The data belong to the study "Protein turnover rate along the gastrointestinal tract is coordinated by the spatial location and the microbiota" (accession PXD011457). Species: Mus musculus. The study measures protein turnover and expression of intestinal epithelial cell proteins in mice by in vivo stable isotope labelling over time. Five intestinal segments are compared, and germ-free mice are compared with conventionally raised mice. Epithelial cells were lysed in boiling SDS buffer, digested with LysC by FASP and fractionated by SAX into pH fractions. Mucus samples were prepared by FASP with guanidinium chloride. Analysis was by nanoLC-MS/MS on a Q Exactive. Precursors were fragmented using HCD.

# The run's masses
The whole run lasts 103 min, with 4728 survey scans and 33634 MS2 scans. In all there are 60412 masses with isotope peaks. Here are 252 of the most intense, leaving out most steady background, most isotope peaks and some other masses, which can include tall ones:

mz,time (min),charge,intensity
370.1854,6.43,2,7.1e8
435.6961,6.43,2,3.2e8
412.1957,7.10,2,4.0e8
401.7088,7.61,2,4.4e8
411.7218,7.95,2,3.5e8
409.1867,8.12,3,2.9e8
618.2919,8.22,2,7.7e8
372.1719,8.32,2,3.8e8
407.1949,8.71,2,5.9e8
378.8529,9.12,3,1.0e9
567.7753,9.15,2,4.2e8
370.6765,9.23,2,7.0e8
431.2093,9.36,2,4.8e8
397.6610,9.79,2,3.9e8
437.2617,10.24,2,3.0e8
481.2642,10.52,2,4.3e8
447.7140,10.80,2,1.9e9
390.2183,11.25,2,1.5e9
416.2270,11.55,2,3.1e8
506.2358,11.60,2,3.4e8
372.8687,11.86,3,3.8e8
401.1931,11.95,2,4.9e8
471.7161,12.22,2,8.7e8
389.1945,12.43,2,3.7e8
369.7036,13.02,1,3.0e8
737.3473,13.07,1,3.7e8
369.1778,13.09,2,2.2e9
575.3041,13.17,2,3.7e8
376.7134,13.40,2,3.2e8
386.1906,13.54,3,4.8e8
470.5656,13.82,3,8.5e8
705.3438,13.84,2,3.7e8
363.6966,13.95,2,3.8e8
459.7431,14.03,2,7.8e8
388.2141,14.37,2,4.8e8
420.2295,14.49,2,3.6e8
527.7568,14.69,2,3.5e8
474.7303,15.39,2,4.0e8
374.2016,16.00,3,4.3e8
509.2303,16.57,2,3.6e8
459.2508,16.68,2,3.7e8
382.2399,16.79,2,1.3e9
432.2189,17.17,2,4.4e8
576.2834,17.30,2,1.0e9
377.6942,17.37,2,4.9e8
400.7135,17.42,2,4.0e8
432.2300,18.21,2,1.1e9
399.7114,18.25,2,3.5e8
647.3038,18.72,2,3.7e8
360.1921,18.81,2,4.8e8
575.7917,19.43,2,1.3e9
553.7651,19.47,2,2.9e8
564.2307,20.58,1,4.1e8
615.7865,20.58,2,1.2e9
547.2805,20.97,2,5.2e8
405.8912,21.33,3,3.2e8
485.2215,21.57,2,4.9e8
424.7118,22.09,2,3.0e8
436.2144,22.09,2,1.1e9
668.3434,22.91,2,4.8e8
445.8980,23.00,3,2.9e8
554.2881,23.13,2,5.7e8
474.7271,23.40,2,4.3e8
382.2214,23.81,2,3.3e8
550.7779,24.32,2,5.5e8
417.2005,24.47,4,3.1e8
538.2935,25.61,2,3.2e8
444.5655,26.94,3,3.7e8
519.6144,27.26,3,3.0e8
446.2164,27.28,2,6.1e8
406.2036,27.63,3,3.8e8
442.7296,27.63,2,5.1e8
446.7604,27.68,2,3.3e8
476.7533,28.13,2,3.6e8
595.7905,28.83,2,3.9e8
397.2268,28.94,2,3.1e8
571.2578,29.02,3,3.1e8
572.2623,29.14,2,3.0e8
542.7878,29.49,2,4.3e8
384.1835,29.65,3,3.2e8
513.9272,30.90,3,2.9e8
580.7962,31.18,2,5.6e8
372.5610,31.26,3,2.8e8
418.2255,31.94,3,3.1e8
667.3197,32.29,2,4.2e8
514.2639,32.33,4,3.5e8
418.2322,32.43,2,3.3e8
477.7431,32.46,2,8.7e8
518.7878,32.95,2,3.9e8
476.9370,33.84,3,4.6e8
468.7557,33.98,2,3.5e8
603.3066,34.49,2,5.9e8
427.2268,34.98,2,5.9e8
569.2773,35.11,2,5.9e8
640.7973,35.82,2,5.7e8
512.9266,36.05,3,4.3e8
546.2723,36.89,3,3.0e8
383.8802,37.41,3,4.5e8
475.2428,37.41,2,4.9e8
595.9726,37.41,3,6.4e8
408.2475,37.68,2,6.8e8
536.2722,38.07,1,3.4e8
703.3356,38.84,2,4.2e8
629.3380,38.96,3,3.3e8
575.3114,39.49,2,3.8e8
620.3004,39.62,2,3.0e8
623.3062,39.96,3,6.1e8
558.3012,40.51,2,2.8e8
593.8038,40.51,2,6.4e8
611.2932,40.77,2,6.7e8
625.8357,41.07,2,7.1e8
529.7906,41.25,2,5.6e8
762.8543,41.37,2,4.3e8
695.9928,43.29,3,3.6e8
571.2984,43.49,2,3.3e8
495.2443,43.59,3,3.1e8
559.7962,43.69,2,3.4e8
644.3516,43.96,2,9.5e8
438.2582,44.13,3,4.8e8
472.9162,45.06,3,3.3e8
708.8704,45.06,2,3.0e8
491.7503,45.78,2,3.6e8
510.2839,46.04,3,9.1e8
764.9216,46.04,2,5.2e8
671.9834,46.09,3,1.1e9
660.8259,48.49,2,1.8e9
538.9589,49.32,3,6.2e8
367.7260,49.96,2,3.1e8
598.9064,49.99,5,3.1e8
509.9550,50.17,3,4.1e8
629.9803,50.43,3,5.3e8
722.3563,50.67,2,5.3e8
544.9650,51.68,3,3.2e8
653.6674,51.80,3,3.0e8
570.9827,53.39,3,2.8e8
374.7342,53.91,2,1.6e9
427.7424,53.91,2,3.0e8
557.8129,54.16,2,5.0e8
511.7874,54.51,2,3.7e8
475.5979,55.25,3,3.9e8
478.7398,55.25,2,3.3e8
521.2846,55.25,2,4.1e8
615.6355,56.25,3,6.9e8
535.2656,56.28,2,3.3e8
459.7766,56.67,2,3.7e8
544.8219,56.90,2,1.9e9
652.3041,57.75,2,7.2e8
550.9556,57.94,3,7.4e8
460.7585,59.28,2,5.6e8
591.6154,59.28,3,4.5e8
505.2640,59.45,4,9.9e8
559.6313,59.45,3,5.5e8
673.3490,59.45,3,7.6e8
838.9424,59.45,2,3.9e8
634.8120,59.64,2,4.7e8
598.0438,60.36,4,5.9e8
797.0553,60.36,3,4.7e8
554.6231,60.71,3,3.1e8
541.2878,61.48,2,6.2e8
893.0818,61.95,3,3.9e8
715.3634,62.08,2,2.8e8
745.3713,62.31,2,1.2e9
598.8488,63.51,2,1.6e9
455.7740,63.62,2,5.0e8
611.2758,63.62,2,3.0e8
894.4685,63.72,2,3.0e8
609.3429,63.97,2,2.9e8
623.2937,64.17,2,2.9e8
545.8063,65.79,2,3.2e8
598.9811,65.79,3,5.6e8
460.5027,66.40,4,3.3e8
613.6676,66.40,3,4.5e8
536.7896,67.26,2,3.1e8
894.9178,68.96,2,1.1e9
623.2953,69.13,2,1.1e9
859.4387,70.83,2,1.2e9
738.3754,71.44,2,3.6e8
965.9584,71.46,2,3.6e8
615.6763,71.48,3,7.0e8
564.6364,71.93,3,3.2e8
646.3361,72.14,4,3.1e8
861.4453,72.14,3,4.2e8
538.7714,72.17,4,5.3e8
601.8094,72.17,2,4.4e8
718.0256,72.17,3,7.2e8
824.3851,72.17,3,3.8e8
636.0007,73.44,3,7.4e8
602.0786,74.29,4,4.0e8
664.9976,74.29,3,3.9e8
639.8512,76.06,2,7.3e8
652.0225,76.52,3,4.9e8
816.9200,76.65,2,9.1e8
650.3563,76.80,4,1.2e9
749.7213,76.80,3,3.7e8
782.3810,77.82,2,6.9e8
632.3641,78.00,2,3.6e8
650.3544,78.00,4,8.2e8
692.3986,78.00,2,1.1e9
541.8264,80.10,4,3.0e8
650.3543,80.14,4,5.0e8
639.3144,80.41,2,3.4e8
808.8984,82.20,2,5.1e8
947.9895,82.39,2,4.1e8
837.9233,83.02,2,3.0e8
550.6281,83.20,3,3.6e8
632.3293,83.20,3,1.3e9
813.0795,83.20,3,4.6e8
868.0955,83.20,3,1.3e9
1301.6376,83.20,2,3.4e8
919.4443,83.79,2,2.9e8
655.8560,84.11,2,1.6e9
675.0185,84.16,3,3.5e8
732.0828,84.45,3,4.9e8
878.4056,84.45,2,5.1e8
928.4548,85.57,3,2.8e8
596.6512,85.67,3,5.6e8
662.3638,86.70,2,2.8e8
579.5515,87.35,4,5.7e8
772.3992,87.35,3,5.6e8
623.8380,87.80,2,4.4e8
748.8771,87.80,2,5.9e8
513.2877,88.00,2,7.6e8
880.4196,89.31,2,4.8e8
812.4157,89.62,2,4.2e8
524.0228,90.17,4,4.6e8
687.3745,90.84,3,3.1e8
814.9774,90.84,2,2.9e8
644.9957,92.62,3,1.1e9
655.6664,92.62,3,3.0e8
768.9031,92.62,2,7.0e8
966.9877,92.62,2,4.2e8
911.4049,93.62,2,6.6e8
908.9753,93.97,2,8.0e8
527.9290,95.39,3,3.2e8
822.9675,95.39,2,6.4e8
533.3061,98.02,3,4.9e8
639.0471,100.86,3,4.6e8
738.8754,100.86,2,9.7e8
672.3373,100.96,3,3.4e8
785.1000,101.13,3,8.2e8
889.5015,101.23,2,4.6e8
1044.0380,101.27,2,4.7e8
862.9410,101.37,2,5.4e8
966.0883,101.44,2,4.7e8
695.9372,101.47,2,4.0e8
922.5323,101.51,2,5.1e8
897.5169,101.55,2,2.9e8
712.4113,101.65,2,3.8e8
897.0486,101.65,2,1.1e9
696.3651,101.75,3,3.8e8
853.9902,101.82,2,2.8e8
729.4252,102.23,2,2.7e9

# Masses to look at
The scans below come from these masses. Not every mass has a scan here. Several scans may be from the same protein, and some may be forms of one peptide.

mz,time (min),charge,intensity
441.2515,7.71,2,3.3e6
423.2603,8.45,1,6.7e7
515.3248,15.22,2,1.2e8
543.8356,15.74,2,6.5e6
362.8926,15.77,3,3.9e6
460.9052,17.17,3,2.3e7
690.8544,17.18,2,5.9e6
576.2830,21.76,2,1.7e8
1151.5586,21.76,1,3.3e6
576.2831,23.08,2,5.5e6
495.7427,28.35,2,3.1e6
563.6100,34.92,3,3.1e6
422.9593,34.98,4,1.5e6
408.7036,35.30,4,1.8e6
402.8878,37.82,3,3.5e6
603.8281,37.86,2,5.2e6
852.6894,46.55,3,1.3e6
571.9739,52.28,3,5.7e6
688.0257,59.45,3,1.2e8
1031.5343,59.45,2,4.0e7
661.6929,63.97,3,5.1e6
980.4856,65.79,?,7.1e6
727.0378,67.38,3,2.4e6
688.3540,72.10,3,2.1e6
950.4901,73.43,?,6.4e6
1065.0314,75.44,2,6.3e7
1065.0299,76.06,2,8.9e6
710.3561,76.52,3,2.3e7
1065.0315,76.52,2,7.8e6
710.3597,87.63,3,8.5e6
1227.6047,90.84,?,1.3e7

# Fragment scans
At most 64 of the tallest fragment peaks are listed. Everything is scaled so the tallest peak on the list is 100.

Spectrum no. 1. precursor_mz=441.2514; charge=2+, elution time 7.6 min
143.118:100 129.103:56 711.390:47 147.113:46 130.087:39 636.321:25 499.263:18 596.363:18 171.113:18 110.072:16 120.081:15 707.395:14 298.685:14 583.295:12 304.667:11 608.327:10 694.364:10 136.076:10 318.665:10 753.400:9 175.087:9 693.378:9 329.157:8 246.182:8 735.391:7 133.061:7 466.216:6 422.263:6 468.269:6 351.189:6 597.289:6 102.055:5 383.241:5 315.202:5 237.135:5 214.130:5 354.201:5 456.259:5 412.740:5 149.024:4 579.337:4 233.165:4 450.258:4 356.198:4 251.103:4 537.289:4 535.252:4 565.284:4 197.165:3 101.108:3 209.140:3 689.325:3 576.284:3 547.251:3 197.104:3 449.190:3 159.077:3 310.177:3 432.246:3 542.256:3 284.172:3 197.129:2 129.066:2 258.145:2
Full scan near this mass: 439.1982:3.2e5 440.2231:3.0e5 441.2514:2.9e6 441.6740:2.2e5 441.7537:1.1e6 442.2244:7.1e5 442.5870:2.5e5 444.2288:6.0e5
Best match: GLDGRHVK (prob. 99%)
Protein: Retinol-binding protein 2 (Rbp2, Q08652)
Marked peaks: 143.12 [a2+], 129.10 [y1-H2O+], 711.39 [y6+], 147.11 [y1+], 130.09 [y1-NH3+], 636.32 [b6+], 499.26 [b5+], 596.36 [y5+], 171.11 [b2+], 110.07 [imm(H)], 707.40 [a7+], 298.69 [y5++], 608.33 [a6+], 694.36 [y6-NH3+], 318.67 [b6++], 693.38 [y6-H2O+], 329.16 [internal-DGR], 246.18 [y2+], 735.39 [b7+], 466.22 [internal-DGRH], 351.19 [internal-GRH], 383.24 [y3+], 237.14 [internal-HV], 214.13 [internal-GR], 412.74 [y7++], 579.34 [y5-NH3+], 450.26 [internal-GRHV], 356.20 [y6++], 101.11 [imm(K)], 209.14 [internal-HV-CO], 432.25 [prec-H2O++], 258.15 [a3+]

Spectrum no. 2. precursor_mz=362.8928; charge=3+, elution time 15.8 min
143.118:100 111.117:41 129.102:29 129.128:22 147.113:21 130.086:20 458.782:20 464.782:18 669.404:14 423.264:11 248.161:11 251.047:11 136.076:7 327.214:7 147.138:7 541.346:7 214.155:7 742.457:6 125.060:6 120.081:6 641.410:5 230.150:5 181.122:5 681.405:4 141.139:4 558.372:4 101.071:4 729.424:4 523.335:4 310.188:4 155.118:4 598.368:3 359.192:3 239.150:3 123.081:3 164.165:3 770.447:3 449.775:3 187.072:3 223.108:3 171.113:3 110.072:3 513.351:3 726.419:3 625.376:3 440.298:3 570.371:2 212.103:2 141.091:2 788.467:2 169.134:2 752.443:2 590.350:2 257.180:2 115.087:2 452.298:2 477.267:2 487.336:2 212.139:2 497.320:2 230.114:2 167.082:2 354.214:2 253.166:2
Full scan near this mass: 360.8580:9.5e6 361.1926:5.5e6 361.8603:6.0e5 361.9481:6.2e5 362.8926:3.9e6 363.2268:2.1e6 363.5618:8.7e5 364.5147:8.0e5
Best match: [Carbamidomethyl]-IAVRLTQTK (prob. 90%)
Protein: Retinol-binding protein 2 (Rbp2, Q08652)
Marked peaks: 143.12 [a1+], 129.10 [y1-H2O+], 147.11 [y1+], 130.09 [y1-NH3+], 458.78 [y8++], 423.26 [y7++], 248.16 [y2+], 327.21 [internal-AVR], 214.16 [a2+], 230.15 [y2-H2O+], 101.07 [imm(Q)], 729.42 [y6-NH3+], 359.19 [y3-NH3+], 449.78 [y8-H2O++], 171.11 [b1+], 440.30 [internal-AVRL], 212.10 [internal-TQ-H2O], 590.35 [y5+], 477.27 [y4+], 497.32 [b4+], 230.11 [internal-TQ]

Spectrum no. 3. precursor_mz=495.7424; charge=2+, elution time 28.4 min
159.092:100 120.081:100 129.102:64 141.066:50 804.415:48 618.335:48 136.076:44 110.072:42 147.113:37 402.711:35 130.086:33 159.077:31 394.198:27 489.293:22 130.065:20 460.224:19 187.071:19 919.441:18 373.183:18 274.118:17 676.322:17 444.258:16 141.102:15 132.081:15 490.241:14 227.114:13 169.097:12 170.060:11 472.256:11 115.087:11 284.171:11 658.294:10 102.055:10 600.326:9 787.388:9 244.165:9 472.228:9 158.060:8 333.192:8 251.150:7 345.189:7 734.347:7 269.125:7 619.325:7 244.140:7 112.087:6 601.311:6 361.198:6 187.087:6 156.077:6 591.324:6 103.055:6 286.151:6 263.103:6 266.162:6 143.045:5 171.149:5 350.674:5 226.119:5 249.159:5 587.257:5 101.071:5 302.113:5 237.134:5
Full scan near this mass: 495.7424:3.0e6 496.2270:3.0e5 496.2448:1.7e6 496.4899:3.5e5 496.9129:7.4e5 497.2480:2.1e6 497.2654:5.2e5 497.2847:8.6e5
Best match: ADWERWK (prob. 99%)
Protein: Sorting nexin-7 (Snx7, Q9CY18)
Marked peaks: 159.09 [imm(W)], 129.10 [y1-H2O+], 804.42 [y5+], 618.34 [y4+], 147.11 [y1+], 402.71 [y5++], 130.09 [y1-NH3+], 159.08 [a2+], 394.20 [y5-NH3++], 489.29 [y3+], 460.22 [y6++], 187.07 [b2+], 919.44 [y6+], 274.12 [internal-DW-CO], 658.29 [b5+], 102.06 [imm(E)], 600.33 [y4-H2O+], 787.39 [y5-NH3+], 472.23 [internal-WER], 333.19 [y2+], 112.09 [imm(R-NH3)], 601.31 [y4-NH3+], 286.15 [internal-ER], 587.26 [internal-DWER], 302.11 [internal-DW]

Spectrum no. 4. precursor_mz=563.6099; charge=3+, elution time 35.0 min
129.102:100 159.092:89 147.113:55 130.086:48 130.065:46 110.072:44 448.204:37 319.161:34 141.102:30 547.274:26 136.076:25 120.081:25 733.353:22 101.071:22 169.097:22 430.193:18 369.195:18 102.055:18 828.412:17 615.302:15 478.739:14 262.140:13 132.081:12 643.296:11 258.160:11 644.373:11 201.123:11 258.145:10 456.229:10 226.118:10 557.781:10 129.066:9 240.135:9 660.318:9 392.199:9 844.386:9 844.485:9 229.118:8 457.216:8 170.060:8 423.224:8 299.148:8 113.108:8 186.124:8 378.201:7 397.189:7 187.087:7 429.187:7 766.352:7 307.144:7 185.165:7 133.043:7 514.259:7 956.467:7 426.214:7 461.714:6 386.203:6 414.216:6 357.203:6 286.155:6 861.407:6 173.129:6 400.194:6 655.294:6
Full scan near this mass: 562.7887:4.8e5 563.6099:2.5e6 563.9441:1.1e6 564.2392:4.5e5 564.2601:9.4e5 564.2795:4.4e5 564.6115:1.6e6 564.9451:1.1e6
Best match: ENRGWK[Carbamidomethyl]QWVEGDK (prob. 90%)
Protein: Retinol-binding protein 2 (Rbp2, Q08652)
Marked peaks: 129.10 [y1-H2O+], 159.09 [imm(W)], 147.11 [y1+], 130.09 [y1-NH3+], 448.20 [y4+], 319.16 [y3+], 547.27 [y5+], 733.35 [y6+], 101.07 [imm(Q)], 430.19 [y4-H2O+], 102.06 [a1+], 828.41 [b6+], 615.30 [a5+], 478.74 [b7++], 262.14 [y2+], 643.30 [b5+], 258.16 [internal-WV-CO], 201.12 [internal-VE-CO], 844.39 [y7-NH3+], 229.12 [internal-VE], 457.22 [b4+], 956.47 [b7+], 414.22 [internal-QWV], 286.16 [internal-WV], 861.41 [y7+], 400.19 [b3+]

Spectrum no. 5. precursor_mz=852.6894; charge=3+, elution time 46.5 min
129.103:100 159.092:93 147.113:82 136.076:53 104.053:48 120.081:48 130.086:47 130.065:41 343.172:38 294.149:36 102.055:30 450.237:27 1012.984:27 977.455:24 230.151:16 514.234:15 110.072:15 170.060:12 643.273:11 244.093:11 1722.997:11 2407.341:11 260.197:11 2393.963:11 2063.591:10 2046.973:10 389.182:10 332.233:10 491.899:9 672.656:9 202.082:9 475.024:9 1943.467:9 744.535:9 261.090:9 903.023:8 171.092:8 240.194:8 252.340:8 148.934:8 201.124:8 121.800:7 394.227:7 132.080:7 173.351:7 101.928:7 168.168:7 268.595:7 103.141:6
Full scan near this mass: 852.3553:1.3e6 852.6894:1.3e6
Best match: TKDQNGTWEMESNENFEGYM[Oxidation]K selected as M+2 (prob. 80%) or TKDQN[Deamidated]GTWEMESNENFEGYM[Oxidation]K selected as M+1 (prob. 5%)
Protein: Retinol-binding protein 2 (Rbp2, Q08652)
Marked peaks for the leading candidate: 129.10 [y1-H2O+], 159.09 [imm(W)], 147.11 [y1+], 136.08 [imm(Y)], 104.05 [imm(M)], 120.08 [imm(F)], 130.09 [y1-NH3+], 294.15 [y2+], 102.06 [imm(E)], 450.24 [y4-CH4SO+], 230.15 [b2+], 514.23 [y4+], 643.27 [y5+], 244.09 [internal-DQ], 202.08 [internal-SN], 261.09 [internal-EM]

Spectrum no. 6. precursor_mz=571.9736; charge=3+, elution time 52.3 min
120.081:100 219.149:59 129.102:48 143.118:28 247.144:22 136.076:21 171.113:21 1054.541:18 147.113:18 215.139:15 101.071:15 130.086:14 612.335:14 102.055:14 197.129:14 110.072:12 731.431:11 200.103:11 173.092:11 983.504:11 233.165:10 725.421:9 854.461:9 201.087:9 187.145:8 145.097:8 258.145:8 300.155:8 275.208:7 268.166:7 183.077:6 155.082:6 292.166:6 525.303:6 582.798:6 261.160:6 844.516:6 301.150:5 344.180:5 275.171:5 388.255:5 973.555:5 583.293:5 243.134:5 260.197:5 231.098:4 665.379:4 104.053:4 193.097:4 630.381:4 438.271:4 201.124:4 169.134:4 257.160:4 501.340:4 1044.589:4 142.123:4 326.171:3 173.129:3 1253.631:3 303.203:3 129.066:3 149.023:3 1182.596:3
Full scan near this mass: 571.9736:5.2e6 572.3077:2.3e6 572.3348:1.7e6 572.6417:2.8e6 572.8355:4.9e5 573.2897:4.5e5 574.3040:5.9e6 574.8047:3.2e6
Best match: VFLTAQAEELSSYKK (prob. 99%)
Protein: Sorting nexin-7 (Snx7, Q9CY18)
Marked peaks: 120.08 [imm(F)], 219.15 [a2+], 129.10 [y1-H2O+], 247.14 [b2+], 136.08 [imm(Y)], 1054.54 [y9+], 147.11 [y1+], 215.14 [internal-LT], 101.07 [imm(Q)], 130.09 [y1-NH3+], 612.34 [y5+], 102.06 [imm(E)], 197.13 [internal-LT-H2O], 200.10 [internal-AQ], 173.09 [internal-TA], 983.50 [y8+], 233.17 [internal-FL-CO], 725.42 [y6+], 854.46 [y7+], 201.09 [internal-AE], 187.15 [internal-LT-CO], 145.10 [internal-TA-CO], 275.21 [y2+], 183.08 [internal-AE-H2O], 155.08 [internal-TA-H2O], 292.17 [internal-YK], 525.30 [y4+], 582.80 [y10-H2O++], 261.16 [internal-FL], 301.15 [internal-TAQ], 583.29 [y10-NH3++], 243.13 [internal-EL], 438.27 [y3+], 201.12 [internal-LS], 173.13 [internal-LS-CO], 1253.63 [y11+], 1182.60 [y10+]

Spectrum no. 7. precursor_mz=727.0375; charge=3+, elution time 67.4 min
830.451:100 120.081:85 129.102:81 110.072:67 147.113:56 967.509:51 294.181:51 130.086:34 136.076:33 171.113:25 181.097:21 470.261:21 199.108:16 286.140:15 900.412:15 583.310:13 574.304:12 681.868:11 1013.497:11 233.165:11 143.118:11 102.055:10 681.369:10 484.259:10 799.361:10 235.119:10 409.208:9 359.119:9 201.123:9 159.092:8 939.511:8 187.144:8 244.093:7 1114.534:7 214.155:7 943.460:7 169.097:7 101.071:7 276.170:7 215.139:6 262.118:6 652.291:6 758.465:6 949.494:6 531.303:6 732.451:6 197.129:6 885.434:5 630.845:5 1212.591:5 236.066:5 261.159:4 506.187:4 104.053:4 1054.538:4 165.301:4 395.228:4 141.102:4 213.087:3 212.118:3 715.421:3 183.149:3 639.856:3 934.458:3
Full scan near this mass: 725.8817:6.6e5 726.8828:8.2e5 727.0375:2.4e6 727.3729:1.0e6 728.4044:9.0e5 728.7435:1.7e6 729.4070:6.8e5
Best match: FLNRIADHPTLTFNEDFK selected as M+1 (prob. 99%)
Protein: Sorting nexin-7 (Snx7, Q9CY18)
Marked peaks: 830.45 [b7+], 120.08 [imm(F)], 129.10 [y1-H2O+], 110.07 [imm(H)], 147.11 [y1+], 967.51 [b8+], 294.18 [y2+], 130.09 [y1-NH3+], 171.11 [internal-PT-CO], 181.10 [internal-PT-H2O], 199.11 [internal-PT], 900.41 [y7+], 583.31 [b10++], 574.30 [b10-H2O++], 681.87 [b12-H2O++ iso1], 1013.50 [y8+], 233.17 [a2+], 102.06 [imm(E)], 681.37 [b12-H2O++], 484.26 [b8++], 799.36 [y6+], 235.12 [internal-HP], 409.21 [y3+], 359.12 [internal-NED], 939.51 [a8+], 187.14 [internal-TL-CO], 244.09 [internal-NE], 1114.53 [y9+], 276.17 [y2-H2O+], 215.14 [internal-TL], 262.12 [internal-FN], 652.29 [y5+], 949.49 [b8-H2O+], 531.30 [b4+], 197.13 [internal-TL-H2O], 630.85 [b11-H2O++], 261.16 [b2+], 506.19 [internal-FNED], 715.42 [b6+], 639.86 [b11++], 934.46 [b16-NH3++]

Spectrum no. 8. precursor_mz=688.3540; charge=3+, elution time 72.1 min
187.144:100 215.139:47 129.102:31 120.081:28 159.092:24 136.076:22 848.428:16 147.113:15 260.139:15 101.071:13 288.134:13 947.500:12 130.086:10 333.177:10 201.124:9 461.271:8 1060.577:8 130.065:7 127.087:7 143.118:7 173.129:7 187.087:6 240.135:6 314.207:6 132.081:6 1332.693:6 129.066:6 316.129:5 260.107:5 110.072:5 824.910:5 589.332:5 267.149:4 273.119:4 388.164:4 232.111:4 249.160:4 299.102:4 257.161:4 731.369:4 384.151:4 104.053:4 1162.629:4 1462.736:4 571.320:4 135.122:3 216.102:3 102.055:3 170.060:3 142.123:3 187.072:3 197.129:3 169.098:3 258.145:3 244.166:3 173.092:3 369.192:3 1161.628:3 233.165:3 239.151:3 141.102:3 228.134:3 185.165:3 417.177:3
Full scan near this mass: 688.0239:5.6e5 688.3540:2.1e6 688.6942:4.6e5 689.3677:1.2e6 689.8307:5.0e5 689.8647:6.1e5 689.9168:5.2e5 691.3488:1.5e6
Best match: TLVTWEGN[Deamidated]TLVC[Carbamidomethyl]VQKGEK (prob. 35%)
Protein: Retinol-binding protein 2 (Rbp2, Q08652), if the peptide is right
Marked peaks: 187.14 [a2+], 215.14 [b2+], 129.10 [y1-H2O+], 159.09 [imm(W)], 848.43 [y7+], 147.11 [y1+], 260.14 [internal-TW-CO], 101.07 [imm(Q)], 288.13 [internal-TW], 947.50 [y8+], 130.09 [y1-NH3+], 333.18 [y3+], 201.12 [internal-VT], 461.27 [y4+], 1060.58 [y9+], 173.13 [internal-VT-CO], 314.21 [b3+], 316.13 [internal-WE], 260.11 [internal-VC[Carbamidomethyl]], 824.91 [y14++], 589.33 [y5+], 388.16 [internal-C[Carbamidomethyl]VQ], 232.11 [internal-VC[Carbamidomethyl]-CO], 257.16 [internal-QK], 1162.63 [y10+ iso1], 1462.74 [y13+], 571.32 [y5-H2O+], 102.06 [imm(E)], 187.07 [internal-EG], 197.13 [b2-H2O+], 258.15 [y2-H2O+], 1161.63 [y10+], 228.13 [internal-VQ], 417.18 [internal-TWE]

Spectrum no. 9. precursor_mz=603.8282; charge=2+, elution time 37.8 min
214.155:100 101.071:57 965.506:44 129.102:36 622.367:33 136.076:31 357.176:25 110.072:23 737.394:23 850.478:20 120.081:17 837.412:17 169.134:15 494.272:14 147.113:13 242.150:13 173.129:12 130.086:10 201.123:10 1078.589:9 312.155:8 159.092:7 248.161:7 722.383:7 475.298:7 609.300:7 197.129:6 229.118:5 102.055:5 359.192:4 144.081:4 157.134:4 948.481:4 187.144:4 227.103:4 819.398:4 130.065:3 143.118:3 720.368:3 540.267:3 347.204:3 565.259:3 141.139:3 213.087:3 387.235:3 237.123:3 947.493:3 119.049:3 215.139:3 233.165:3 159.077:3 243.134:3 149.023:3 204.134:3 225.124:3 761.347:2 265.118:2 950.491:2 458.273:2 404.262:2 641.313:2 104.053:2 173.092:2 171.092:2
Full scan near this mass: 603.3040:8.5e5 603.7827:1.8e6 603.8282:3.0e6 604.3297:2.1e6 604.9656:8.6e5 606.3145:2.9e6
Best match: [Carbamidomethyl]-ALDIDFATRK (prob. 80%)
Protein: Retinol-binding protein 2 (Rbp2, Q08652), if the peptide is right
Marked peaks: 214.16 [a2+], 101.07 [a1+], 965.51 [y8+], 129.10 [y1-H2O+], 622.37 [y5+], 357.18 [b3+], 737.39 [y6+], 850.48 [y7+], 120.08 [imm(F)], 147.11 [y1+], 242.15 [b2+], 130.09 [y1-NH3+], 201.12 [internal-LD-CO], 1078.59 [y9+], 475.30 [y4+], 229.12 [internal-LD], 948.48 [y8-NH3+], 720.37 [y6-NH3+], 387.24 [y3-NH3+], 947.49 [y8-H2O+], 458.27 [y4-NH3+], 404.26 [y3+], 173.09 [internal-AT]

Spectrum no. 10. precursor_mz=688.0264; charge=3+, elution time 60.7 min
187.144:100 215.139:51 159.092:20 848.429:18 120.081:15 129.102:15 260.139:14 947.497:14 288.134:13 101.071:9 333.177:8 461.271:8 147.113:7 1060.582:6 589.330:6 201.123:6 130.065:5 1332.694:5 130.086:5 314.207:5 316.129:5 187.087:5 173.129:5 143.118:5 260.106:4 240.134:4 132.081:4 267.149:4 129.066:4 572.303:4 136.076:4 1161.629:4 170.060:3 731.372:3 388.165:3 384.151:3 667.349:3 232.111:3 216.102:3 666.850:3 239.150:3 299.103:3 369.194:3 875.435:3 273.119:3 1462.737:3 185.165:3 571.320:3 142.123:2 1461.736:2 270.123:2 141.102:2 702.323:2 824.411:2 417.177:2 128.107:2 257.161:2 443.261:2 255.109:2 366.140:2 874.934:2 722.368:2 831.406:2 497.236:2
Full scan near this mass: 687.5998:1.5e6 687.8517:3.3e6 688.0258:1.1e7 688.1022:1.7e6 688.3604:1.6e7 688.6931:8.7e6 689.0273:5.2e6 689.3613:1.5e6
Best match: TLVTWEGNTLVC[Carbamidomethyl]VQKGEK (prob. 99%)
Protein: Retinol-binding protein 2 (Rbp2, Q08652)
Marked peaks: 187.14 [a2+], 215.14 [b2+], 159.09 [imm(W)], 848.43 [y7+], 129.10 [y1-H2O+], 260.14 [internal-TW-CO], 947.50 [y8+], 288.13 [internal-TW], 101.07 [imm(Q)], 333.18 [y3+], 461.27 [y4+], 147.11 [y1+], 1060.58 [y9+], 589.33 [y5+], 201.12 [internal-VT], 1332.69 [y12+], 130.09 [y1-NH3+], 314.21 [b3+], 316.13 [internal-WE], 173.13 [internal-VT-CO], 260.11 [internal-VC[Carbamidomethyl]], 572.30 [y5-NH3+], 1161.63 [y10+], 731.37 [y13++], 388.17 [internal-C[Carbamidomethyl]VQ], 667.35 [y12++ iso1], 232.11 [internal-VC[Carbamidomethyl]-CO], 666.85 [y12++], 875.44 [y15++ iso1], 273.12 [internal-GNT], 1462.74 [y13+ iso1], 571.32 [y5-H2O+], 1461.74 [y13+], 270.12 [internal-TW-H2O], 824.41 [y14++], 417.18 [internal-TWE], 257.16 [internal-QK], 443.26 [y4-H2O+], 255.11 [internal-GNT-H2O], 874.93 [y15++], 722.37 [y13-H2O++], 831.41 [y7-NH3+]

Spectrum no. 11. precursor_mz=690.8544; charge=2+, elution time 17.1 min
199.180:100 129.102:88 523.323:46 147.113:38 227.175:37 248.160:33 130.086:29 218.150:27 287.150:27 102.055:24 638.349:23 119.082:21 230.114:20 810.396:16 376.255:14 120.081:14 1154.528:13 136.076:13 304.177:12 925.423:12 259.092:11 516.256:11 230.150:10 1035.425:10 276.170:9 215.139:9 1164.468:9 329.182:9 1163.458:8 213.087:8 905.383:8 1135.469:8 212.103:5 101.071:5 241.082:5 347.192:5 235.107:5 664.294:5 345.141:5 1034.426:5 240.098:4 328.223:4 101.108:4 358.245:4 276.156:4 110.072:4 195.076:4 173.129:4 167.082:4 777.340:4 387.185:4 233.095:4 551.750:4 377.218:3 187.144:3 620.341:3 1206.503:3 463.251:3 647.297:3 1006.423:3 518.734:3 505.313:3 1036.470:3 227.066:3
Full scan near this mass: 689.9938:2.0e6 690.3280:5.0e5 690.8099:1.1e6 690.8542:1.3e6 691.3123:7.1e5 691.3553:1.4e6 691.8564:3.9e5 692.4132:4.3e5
Best match: IITQDGDN[Deamidated]FKTK (prob. 99%)
Protein: Retinol-binding protein 2 (Rbp2, Q08652)
Marked peaks: 199.18 [a2+], 129.10 [y1-H2O+], 523.32 [y4+], 147.11 [y1+], 227.18 [b2+], 248.16 [y2+], 130.09 [y1-NH3+], 638.35 [y5+], 230.11 [internal-TQ], 810.40 [y7+], 376.26 [y3+], 120.08 [imm(F)], 1154.53 [y10+], 925.42 [y8+], 230.15 [y2-H2O+], 276.17 [internal-FK], 215.14 [internal-IT], 212.10 [internal-TQ-H2O], 101.07 [imm(Q)], 345.14 [internal-TQD], 328.22 [b3+], 101.11 [imm(K)], 358.25 [y3-H2O+], 377.22 [internal-FKT], 187.14 [internal-IT-CO], 620.34 [y5-H2O+], 518.73 [y9-NH3++], 505.31 [y4-H2O+]

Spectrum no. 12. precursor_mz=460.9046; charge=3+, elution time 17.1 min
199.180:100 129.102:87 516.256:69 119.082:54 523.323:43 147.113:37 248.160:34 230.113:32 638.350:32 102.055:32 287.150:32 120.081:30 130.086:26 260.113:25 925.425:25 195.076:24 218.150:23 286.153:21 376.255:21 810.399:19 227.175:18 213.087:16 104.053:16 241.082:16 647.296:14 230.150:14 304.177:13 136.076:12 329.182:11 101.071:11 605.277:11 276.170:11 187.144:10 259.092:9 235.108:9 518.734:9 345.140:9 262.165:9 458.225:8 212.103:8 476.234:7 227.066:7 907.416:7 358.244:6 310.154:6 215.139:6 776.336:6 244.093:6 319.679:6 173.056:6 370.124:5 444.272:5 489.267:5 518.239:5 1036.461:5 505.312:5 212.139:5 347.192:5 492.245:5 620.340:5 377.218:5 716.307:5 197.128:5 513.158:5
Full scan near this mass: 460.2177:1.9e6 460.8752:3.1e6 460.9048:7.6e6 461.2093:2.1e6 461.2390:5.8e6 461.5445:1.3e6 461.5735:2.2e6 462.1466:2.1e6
The same neutral mass as scan 11, at another charge and at about the same time. The peaks in common include scan 11's b2+, y1+, y2+, y3+, y4+, y5+, y7+ and y8+.
Best match: IITQDGDN[Deamidated]FKTK (prob. 99%)
Protein: Retinol-binding protein 2 (Rbp2, Q08652)
Marked peaks: 199.18 [a2+], 129.10 [y1-H2O+], 523.32 [y4+], 147.11 [y1+], 248.16 [y2+], 230.11 [internal-TQ], 638.35 [y5+], 120.08 [imm(F)], 130.09 [y1-NH3+], 925.43 [y8+], 376.26 [y3+], 810.40 [y7+], 227.18 [b2+], 230.15 [y2-H2O+], 101.07 [imm(Q)], 276.17 [internal-FK], 187.14 [internal-IT-CO], 518.73 [y9-NH3++], 345.14 [internal-TQD], 262.17 [y4++], 458.23 [internal-ITQD], 212.10 [internal-TQ-H2O], 907.42 [y8-H2O+], 358.24 [y3-H2O+], 215.14 [internal-IT], 244.09 [internal-QD], 319.68 [y5++], 173.06 [internal-DG], 518.24 [y9-H2O++], 1036.46 [y9-NH3+], 505.31 [y4-H2O+], 492.25 [internal-N[Deamidated]FKT], 620.34 [y5-H2O+], 377.22 [internal-FKT], 197.13 [internal-IT-H2O]

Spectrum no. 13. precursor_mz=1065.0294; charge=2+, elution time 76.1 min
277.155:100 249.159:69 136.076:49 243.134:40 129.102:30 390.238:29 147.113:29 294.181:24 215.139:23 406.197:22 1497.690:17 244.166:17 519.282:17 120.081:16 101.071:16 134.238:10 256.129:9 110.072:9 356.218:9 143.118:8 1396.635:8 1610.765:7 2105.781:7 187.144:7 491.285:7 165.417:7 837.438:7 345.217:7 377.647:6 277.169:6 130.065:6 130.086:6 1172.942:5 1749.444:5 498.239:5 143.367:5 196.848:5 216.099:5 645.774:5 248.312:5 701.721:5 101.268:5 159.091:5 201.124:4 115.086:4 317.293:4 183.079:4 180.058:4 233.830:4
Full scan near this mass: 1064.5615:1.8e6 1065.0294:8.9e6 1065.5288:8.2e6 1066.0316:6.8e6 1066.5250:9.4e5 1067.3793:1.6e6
Best match: LYLELTC[Carbamidomethyl]GDQVC[Carbamidomethyl]RQVFK (prob. 99%)
Protein: Retinol-binding protein 2 (Rbp2, Q08652)
Marked peaks: 277.16 [b2+], 249.16 [a2+], 136.08 [imm(Y)], 243.13 [internal-LE], 129.10 [y1-H2O+], 390.24 [b3+], 147.11 [y1+], 294.18 [y2+], 215.14 [internal-LT], 406.20 [internal-YLE], 1497.69 [y12+], 519.28 [b4+], 120.08 [imm(F)], 101.07 [imm(Q)], 356.22 [internal-LEL], 1396.64 [y11+], 1610.77 [y13+], 187.14 [internal-LT-CO], 491.29 [a4+], 837.44 [y6+], 130.09 [y1-NH3+]

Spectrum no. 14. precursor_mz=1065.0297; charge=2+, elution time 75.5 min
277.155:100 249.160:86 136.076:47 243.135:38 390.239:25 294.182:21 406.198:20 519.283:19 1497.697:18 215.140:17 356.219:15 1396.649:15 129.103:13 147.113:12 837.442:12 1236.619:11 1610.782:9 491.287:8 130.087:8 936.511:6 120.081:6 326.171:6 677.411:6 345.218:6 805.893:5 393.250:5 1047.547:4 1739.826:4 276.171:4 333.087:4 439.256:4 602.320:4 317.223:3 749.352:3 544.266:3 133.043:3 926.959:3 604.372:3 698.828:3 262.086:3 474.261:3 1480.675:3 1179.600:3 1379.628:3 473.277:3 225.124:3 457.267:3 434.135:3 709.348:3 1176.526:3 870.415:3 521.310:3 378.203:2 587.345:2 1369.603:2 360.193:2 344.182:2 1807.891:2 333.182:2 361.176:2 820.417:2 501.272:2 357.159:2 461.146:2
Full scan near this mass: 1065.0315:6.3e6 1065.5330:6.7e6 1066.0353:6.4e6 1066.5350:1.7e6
Same precursor as scan 13. The peaks in common include that scan's b3+, b4+, y1+, y2+, y6+, y11+, y12+ and y13+.
Best match: LYLELTC[Carbamidomethyl]GDQVC[Carbamidomethyl]RQVFK (prob. 99%)
Protein: Retinol-binding protein 2 (Rbp2, Q08652)
Marked peaks: 277.16 [b2+], 249.16 [a2+], 136.08 [imm(Y)], 243.14 [internal-LE], 390.24 [b3+], 294.18 [y2+], 406.20 [internal-YLE], 519.28 [b4+], 1497.70 [y12+], 215.14 [internal-LT], 356.22 [internal-LEL], 1396.65 [y11+], 129.10 [y1-H2O+], 147.11 [y1+], 837.44 [y6+], 1236.62 [y10+], 1610.78 [y13+], 491.29 [a4+], 130.09 [y1-NH3+], 936.51 [y7+], 120.08 [imm(F)], 326.17 [internal-ELT-H2O], 677.41 [y5+], 805.89 [y13++], 393.25 [y3+], 1047.55 [y8-NH3+], 1739.83 [y14+], 276.17 [y2-H2O+], 333.09 [internal-C[Carbamidomethyl]GD], 749.35 [y12++], 544.27 [internal-QVC[Carbamidomethyl]R], 133.04 [imm(C(cam))], 926.96 [y15++], 698.83 [y11++], 262.09 [internal-TC[Carbamidomethyl]], 1480.68 [y12-NH3+], 1179.60 [y9+], 1379.63 [y11-NH3+], 225.12 [internal-LE-H2O], 457.27 [internal-LELT], 434.14 [internal-TC[Carbamidomethyl]GD], 1176.53 [b10-NH3+], 870.42 [y14++], 521.31 [y4+], 344.18 [internal-ELT], 820.42 [y6-NH3+], 501.27 [b4-H2O+], 461.15 [internal-C[Carbamidomethyl]GDQ]

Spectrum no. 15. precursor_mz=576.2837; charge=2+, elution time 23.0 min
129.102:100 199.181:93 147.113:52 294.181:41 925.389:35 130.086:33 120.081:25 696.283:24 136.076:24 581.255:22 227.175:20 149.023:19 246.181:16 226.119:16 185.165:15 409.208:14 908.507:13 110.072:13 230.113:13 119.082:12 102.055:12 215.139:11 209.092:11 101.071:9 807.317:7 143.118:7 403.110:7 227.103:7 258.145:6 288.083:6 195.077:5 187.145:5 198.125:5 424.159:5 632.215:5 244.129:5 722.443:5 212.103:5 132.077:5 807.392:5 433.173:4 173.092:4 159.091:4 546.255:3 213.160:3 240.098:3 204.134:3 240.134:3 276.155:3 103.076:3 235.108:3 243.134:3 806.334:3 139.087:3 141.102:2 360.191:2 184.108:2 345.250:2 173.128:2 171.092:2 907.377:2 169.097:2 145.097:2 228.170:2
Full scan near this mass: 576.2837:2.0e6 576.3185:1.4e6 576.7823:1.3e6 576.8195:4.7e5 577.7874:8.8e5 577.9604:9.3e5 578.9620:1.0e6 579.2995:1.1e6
Relative to scan 12, the neutral mass is about 229.14 Da lighter. Recurring here: scan 12's b2+ and y1+. Shifted by that mass: scan 12's y4+ to 294.18 (y2+ here), y5+ to 409.21 (y3+ here), y7+ to 581.26 (y5+ here), y8+ to 696.28 (y6+ here).
Best match: IITQDGDN[Deamidated]FK (prob. 99%)
Protein: Retinol-binding protein 2 (Rbp2, Q08652)
Marked peaks: 129.10 [y1-H2O+], 199.18 [a2+], 147.11 [y1+], 294.18 [y2+], 925.39 [y8+], 130.09 [y1-NH3+], 120.08 [imm(F)], 696.28 [y6+], 581.26 [y5+], 227.18 [b2+], 409.21 [y3+], 230.11 [internal-TQ], 215.14 [internal-IT], 101.07 [imm(Q)], 807.32 [y7-NH3+], 403.11 [internal-DGDN[Deamidated]], 288.08 [internal-DGD], 187.15 [internal-IT-CO], 212.10 [internal-TQ-H2O], 806.33 [y7-H2O+], 907.38 [y8-H2O+]

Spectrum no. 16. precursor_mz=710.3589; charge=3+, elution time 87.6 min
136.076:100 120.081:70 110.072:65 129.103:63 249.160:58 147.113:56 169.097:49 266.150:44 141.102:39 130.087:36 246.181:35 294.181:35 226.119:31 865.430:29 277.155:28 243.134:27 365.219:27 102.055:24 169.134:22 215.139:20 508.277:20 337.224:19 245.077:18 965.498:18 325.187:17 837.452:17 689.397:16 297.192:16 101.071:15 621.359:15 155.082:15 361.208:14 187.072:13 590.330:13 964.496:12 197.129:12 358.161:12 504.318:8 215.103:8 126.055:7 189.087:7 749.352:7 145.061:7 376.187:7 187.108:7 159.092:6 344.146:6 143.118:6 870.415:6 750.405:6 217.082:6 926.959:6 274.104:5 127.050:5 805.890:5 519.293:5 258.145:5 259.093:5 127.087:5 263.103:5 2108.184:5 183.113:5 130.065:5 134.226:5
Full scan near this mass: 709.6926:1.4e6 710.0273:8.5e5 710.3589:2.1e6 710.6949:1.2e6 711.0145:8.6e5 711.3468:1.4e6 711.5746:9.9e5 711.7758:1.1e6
Same neutral mass as scan 14, at another charge, but 12 min later. The peaks in common include that scan's b2+, y1+, y2+, y12++, y13++, y14++ and y15++.
Best match: LYLELTC[Carbamidomethyl]GDQVC[Carbamidomethyl]RQVFK (prob. 98%)
Protein: Retinol-binding protein 2 (Rbp2, Q08652)
Marked peaks: 136.08 [imm(Y)], 120.08 [imm(F)], 129.10 [y1-H2O+], 249.16 [a2+], 147.11 [y1+], 130.09 [y1-NH3+], 294.18 [y2+], 277.16 [b2+], 102.06 [imm(E)], 101.07 [imm(Q)], 197.13 [y3++], 749.35 [y12++], 870.42 [y14++], 926.96 [y15++], 805.89 [y13++]

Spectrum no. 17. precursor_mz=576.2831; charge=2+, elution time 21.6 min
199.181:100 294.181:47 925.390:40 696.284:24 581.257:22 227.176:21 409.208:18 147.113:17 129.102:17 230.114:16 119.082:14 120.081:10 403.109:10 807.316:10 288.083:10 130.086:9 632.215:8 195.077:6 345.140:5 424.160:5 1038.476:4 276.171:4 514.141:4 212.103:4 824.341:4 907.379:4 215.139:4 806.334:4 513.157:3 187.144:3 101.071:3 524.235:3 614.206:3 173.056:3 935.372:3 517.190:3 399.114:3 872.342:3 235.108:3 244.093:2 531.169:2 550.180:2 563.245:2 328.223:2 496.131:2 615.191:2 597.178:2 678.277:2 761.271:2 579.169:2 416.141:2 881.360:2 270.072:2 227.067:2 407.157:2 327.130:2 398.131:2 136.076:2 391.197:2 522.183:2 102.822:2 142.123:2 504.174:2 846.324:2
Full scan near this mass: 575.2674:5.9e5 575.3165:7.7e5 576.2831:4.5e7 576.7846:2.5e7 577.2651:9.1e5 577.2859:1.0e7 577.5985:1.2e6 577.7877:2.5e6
The same precursor as scan 15. Shared peaks include that scan's b2+, y1+, y2+, y3+, y5+, y6+ and y8+.
Best match: IITQDGDN[Deamidated]FK (prob. 99%)
Protein: Retinol-binding protein 2 (Rbp2, Q08652)
Marked peaks: 199.18 [a2+], 294.18 [y2+], 925.39 [y8+], 696.28 [y6+], 581.26 [y5+], 227.18 [b2+], 409.21 [y3+], 147.11 [y1+], 129.10 [y1-H2O+], 230.11 [internal-TQ], 120.08 [imm(F)], 403.11 [internal-DGDN[Deamidated]], 807.32 [y7-NH3+], 288.08 [internal-DGD], 130.09 [y1-NH3+], 345.14 [internal-TQD], 1038.48 [y9+], 276.17 [y2-H2O+], 212.10 [internal-TQ-H2O], 824.34 [y7+], 907.38 [y8-H2O+], 215.14 [internal-IT], 806.33 [y7-H2O+], 187.14 [internal-IT-CO], 101.07 [imm(Q)], 524.24 [y4+], 173.06 [internal-DG], 244.09 [internal-QD], 563.25 [y5-H2O+], 328.22 [b3+], 678.28 [y6-H2O+], 416.14 [internal-QDGD], 327.13 [internal-TQD-H2O], 391.20 [y3-H2O+]

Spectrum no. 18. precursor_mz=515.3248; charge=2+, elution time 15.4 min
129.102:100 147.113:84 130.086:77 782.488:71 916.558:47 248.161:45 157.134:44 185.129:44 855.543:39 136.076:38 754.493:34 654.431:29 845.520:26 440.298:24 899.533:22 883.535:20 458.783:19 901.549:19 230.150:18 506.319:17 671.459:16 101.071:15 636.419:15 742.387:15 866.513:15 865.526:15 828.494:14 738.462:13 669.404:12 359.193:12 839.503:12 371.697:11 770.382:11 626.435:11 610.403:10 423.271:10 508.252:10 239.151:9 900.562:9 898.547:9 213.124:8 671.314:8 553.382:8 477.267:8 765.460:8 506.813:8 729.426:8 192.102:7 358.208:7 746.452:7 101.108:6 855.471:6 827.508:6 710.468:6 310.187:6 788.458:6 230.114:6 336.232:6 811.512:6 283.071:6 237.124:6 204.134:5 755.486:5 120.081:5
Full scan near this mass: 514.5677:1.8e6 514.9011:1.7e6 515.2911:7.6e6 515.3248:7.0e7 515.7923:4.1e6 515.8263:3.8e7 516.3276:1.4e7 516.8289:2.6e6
Compared with scan 2, this peptide measures about 57.02 Da lighter. Recurring here: scan 2's y1+, y2+, y4+ and y8++. Moved by the same mass: scan 2's b4+ to 440.30.
Best match: IAVRLTQTK (prob. 99%)
Protein: Retinol-binding protein 2 (Rbp2, Q08652)
Marked peaks: 129.10 [y1-H2O+], 147.11 [y1+], 130.09 [y1-NH3+], 782.49 [b7+], 916.56 [y8+], 248.16 [y2+], 157.13 [a2+], 185.13 [b2+], 855.54 [a8+], 754.49 [a7+], 654.43 [b6+], 845.52 [y7+], 440.30 [b4+], 899.53 [y8-NH3+], 883.54 [b8+], 458.78 [y8++], 230.15 [y2-H2O+], 506.32 [prec-H2O++], 101.07 [imm(Q)], 636.42 [b6-H2O+], 866.51 [b8-NH3+], 865.53 [b8-H2O+], 828.49 [y7-NH3+], 359.19 [y3-NH3+], 626.44 [a6+], 898.55 [y8-H2O+], 553.38 [b5+], 477.27 [y4+], 765.46 [b7-NH3+], 506.81 [prec-NH3++], 729.43 [y6-NH3+], 358.21 [y3-H2O+], 746.45 [y6+], 101.11 [imm(K)], 827.51 [y7-H2O+], 230.11 [internal-TQ]

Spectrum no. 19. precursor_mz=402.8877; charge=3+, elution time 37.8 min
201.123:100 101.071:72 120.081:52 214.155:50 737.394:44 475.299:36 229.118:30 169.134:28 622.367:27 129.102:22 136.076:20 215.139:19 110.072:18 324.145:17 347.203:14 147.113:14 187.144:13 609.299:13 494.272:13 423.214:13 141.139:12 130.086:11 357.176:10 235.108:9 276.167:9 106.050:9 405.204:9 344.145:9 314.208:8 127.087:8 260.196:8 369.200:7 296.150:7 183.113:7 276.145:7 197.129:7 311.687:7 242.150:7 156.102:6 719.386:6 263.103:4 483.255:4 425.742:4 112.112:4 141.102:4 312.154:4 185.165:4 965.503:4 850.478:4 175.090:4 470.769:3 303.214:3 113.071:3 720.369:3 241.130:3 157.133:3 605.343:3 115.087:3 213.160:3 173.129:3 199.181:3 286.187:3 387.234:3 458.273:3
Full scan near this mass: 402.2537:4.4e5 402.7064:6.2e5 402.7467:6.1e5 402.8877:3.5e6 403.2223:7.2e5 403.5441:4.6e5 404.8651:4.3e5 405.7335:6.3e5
Best match: [Carbamidomethyl]-ALDIDFATRK (prob. 70%)
Protein: Retinol-binding protein 2 (Rbp2, Q08652), if the peptide is right
Marked peaks: 201.12 [internal-LD-CO], 101.07 [a1+], 120.08 [imm(F)], 214.16 [a2+], 737.39 [y6+], 475.30 [y4+], 229.12 [internal-LD], 622.37 [y5+], 129.10 [y1-H2O+], 147.11 [y1+], 130.09 [y1-NH3+], 357.18 [b3+], 235.11 [internal-DF-CO], 344.15 [internal-DID], 369.20 [y6++], 311.69 [y5++], 242.15 [b2+], 719.39 [y6-H2O+], 263.10 [internal-DF], 483.26 [y8++], 425.74 [y7++], 965.50 [y8+], 850.48 [y7+], 303.21 [y2+], 720.37 [y6-NH3+], 605.34 [y5-NH3+], 286.19 [y2-NH3+], 387.23 [y3-NH3+], 458.27 [y4-NH3+]

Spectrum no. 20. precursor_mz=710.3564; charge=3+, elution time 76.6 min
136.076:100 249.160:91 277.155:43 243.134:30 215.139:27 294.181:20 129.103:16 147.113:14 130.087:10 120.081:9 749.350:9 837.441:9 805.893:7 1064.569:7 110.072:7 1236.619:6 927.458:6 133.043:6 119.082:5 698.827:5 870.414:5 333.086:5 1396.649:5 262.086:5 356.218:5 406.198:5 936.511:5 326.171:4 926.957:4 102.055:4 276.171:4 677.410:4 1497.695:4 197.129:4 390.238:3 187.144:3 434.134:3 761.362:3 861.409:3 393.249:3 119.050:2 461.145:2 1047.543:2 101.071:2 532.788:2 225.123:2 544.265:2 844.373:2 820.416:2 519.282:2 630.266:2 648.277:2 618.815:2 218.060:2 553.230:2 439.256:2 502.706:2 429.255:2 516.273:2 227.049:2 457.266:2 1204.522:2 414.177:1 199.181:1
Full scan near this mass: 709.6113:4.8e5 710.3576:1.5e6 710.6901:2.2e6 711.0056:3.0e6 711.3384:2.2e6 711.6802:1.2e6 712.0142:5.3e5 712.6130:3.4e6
Same neutral mass as scan 14, in a different charge state. The peaks in common include scan 14's y10+, y11+, y11++, y12+, y12++, y13++, y14++ and y15++.
Best match: LYLELTC[Carbamidomethyl]GDQVC[Carbamidomethyl]RQVFK (prob. 99%)
Protein: Retinol-binding protein 2 (Rbp2, Q08652)
Marked peaks: 136.08 [imm(Y)], 249.16 [a2+], 277.16 [b2+], 243.13 [internal-LE], 215.14 [internal-LT], 294.18 [y2+], 129.10 [y1-H2O+], 147.11 [y1+], 130.09 [y1-NH3+], 120.08 [imm(F)], 749.35 [y12++], 837.44 [y6+], 805.89 [y13++], 1064.57 [y8+], 1236.62 [y10+], 927.46 [y15++ iso1], 133.04 [imm(C(cam))], 698.83 [y11++], 870.41 [y14++], 333.09 [internal-C[Carbamidomethyl]GD], 1396.65 [y11+], 262.09 [internal-TC[Carbamidomethyl]], 356.22 [internal-LEL], 406.20 [internal-YLE], 936.51 [y7+], 926.96 [y15++], 102.06 [imm(E)], 276.17 [y2-H2O+], 677.41 [y5+], 1497.70 [y12+], 197.13 [y3++], 390.24 [b3+], 187.14 [internal-LT-CO], 434.13 [internal-TC[Carbamidomethyl]GD], 861.41 [y14-H2O++], 393.25 [y3+], 461.15 [internal-C[Carbamidomethyl]GDQ], 1047.54 [y8-NH3+], 101.07 [imm(Q)], 532.79 [y8++], 225.12 [internal-LE-H2O], 544.27 [internal-QVC[Carbamidomethyl]R], 820.42 [y6-NH3+], 519.28 [b4+], 618.82 [y10++], 218.06 [internal-C[Carbamidomethyl]G], 457.27 [internal-LELT]

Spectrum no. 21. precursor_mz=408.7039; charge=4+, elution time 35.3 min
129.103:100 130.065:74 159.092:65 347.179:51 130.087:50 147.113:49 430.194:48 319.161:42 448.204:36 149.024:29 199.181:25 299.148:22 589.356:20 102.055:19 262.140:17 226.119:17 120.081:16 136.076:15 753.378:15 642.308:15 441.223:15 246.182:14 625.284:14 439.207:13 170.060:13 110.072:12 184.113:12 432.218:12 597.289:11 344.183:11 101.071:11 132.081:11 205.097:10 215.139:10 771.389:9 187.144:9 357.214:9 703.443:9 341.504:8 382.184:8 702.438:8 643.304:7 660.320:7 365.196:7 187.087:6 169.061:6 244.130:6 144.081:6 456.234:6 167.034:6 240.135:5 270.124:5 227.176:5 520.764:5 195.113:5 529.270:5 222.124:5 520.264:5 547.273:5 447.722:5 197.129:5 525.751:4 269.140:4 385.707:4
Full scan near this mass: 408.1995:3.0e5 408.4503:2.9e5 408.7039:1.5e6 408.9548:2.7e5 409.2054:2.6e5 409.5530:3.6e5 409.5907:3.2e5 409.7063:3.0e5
Compared with scan 4, this peptide measures about 57.02 Da lighter. Recurring here: that scan's y1+, y2+, y3+, y4+ and y5+. Moved by the same mass: that scan's b6+ to 771.39.
Best match: ENRGWKQWVEGDK (prob. 99%)
Protein: Retinol-binding protein 2 (Rbp2, Q08652)
Marked peaks: 129.10 [y1-H2O+], 159.09 [imm(W)], 130.09 [y1-NH3+], 147.11 [y1+], 430.19 [y4-H2O+], 319.16 [y3+], 448.20 [y4+], 102.06 [a1+], 262.14 [y2+], 753.38 [b6-H2O+], 441.22 [b7-H2O++], 625.28 [b5-H2O+], 439.21 [b4-H2O+], 101.07 [imm(Q)], 771.39 [b6+], 382.18 [b3-H2O+], 244.13 [y2-H2O+], 547.27 [y5+]

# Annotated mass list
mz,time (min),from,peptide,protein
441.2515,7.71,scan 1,GLDGRHVK,Rbp2
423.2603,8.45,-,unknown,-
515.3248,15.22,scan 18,IAVRLTQTK,Rbp2
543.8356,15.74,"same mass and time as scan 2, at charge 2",[Carbamidomethyl]-IAVRLTQTK,Rbp2
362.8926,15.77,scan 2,[Carbamidomethyl]-IAVRLTQTK,Rbp2
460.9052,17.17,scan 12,IITQDGDN[Deamidated]FKTK,Rbp2
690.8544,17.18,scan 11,IITQDGDN[Deamidated]FKTK,Rbp2
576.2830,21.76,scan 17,IITQDGDN[Deamidated]FK,Rbp2
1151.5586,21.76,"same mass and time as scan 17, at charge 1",IITQDGDN[Deamidated]FK,Rbp2
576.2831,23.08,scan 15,IITQDGDN[Deamidated]FK,Rbp2
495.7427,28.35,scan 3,ADWERWK,Snx7
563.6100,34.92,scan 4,ENRGWK[Carbamidomethyl]QWVEGDK,Rbp2
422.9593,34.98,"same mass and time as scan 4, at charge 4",ENRGWK[Carbamidomethyl]QWVEGDK,Rbp2
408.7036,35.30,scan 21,ENRGWKQWVEGDK,Rbp2
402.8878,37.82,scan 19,[Carbamidomethyl]-ALDIDFATRK (uncertain),"Rbp2, if the peptide is right"
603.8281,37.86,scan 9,[Carbamidomethyl]-ALDIDFATRK (uncertain),"Rbp2, if the peptide is right"
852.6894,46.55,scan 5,TKDQNGTWEMESNENFEGYM[Oxidation]K selected as M+2 (uncertain),Rbp2
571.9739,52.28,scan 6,VFLTAQAEELSSYKK,Snx7
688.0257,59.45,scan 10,TLVTWEGNTLVC[Carbamidomethyl]VQKGEK,Rbp2
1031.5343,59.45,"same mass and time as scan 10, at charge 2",TLVTWEGNTLVC[Carbamidomethyl]VQKGEK,Rbp2
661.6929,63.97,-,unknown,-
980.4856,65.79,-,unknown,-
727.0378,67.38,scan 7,FLNRIADHPTLTFNEDFK selected as M+1,Snx7
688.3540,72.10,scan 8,TLVTWEGN[Deamidated]TLVC[Carbamidomethyl]VQKGEK (only a guess),"Rbp2, if the peptide is right"
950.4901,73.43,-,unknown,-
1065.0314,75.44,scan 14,LYLELTC[Carbamidomethyl]GDQVC[Carbamidomethyl]RQVFK,Rbp2
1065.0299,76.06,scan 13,LYLELTC[Carbamidomethyl]GDQVC[Carbamidomethyl]RQVFK,Rbp2
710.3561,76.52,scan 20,LYLELTC[Carbamidomethyl]GDQVC[Carbamidomethyl]RQVFK,Rbp2
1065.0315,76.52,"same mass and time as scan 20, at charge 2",LYLELTC[Carbamidomethyl]GDQVC[Carbamidomethyl]RQVFK,Rbp2
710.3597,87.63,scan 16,LYLELTC[Carbamidomethyl]GDQVC[Carbamidomethyl]RQVFK,Rbp2
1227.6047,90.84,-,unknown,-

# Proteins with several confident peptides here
- Scans 1, 2, 4, 5, 10, 11, 12, 13, 14, 15, 16, 17, 18, 20 and 21: 8 peptides of Retinol-binding protein 2 (Rbp2, Q08652). These scans cover residues 2-22, 33-53 and 77-132 of its 134 residues. Scans 8, 9 and 19 may belong here too.
- Scans 3, 6 and 7: 3 peptides of Sorting nexin-7 (Snx7, Q9CY18). These scans cover residues 124-156 and 332-338 of its 387 residues.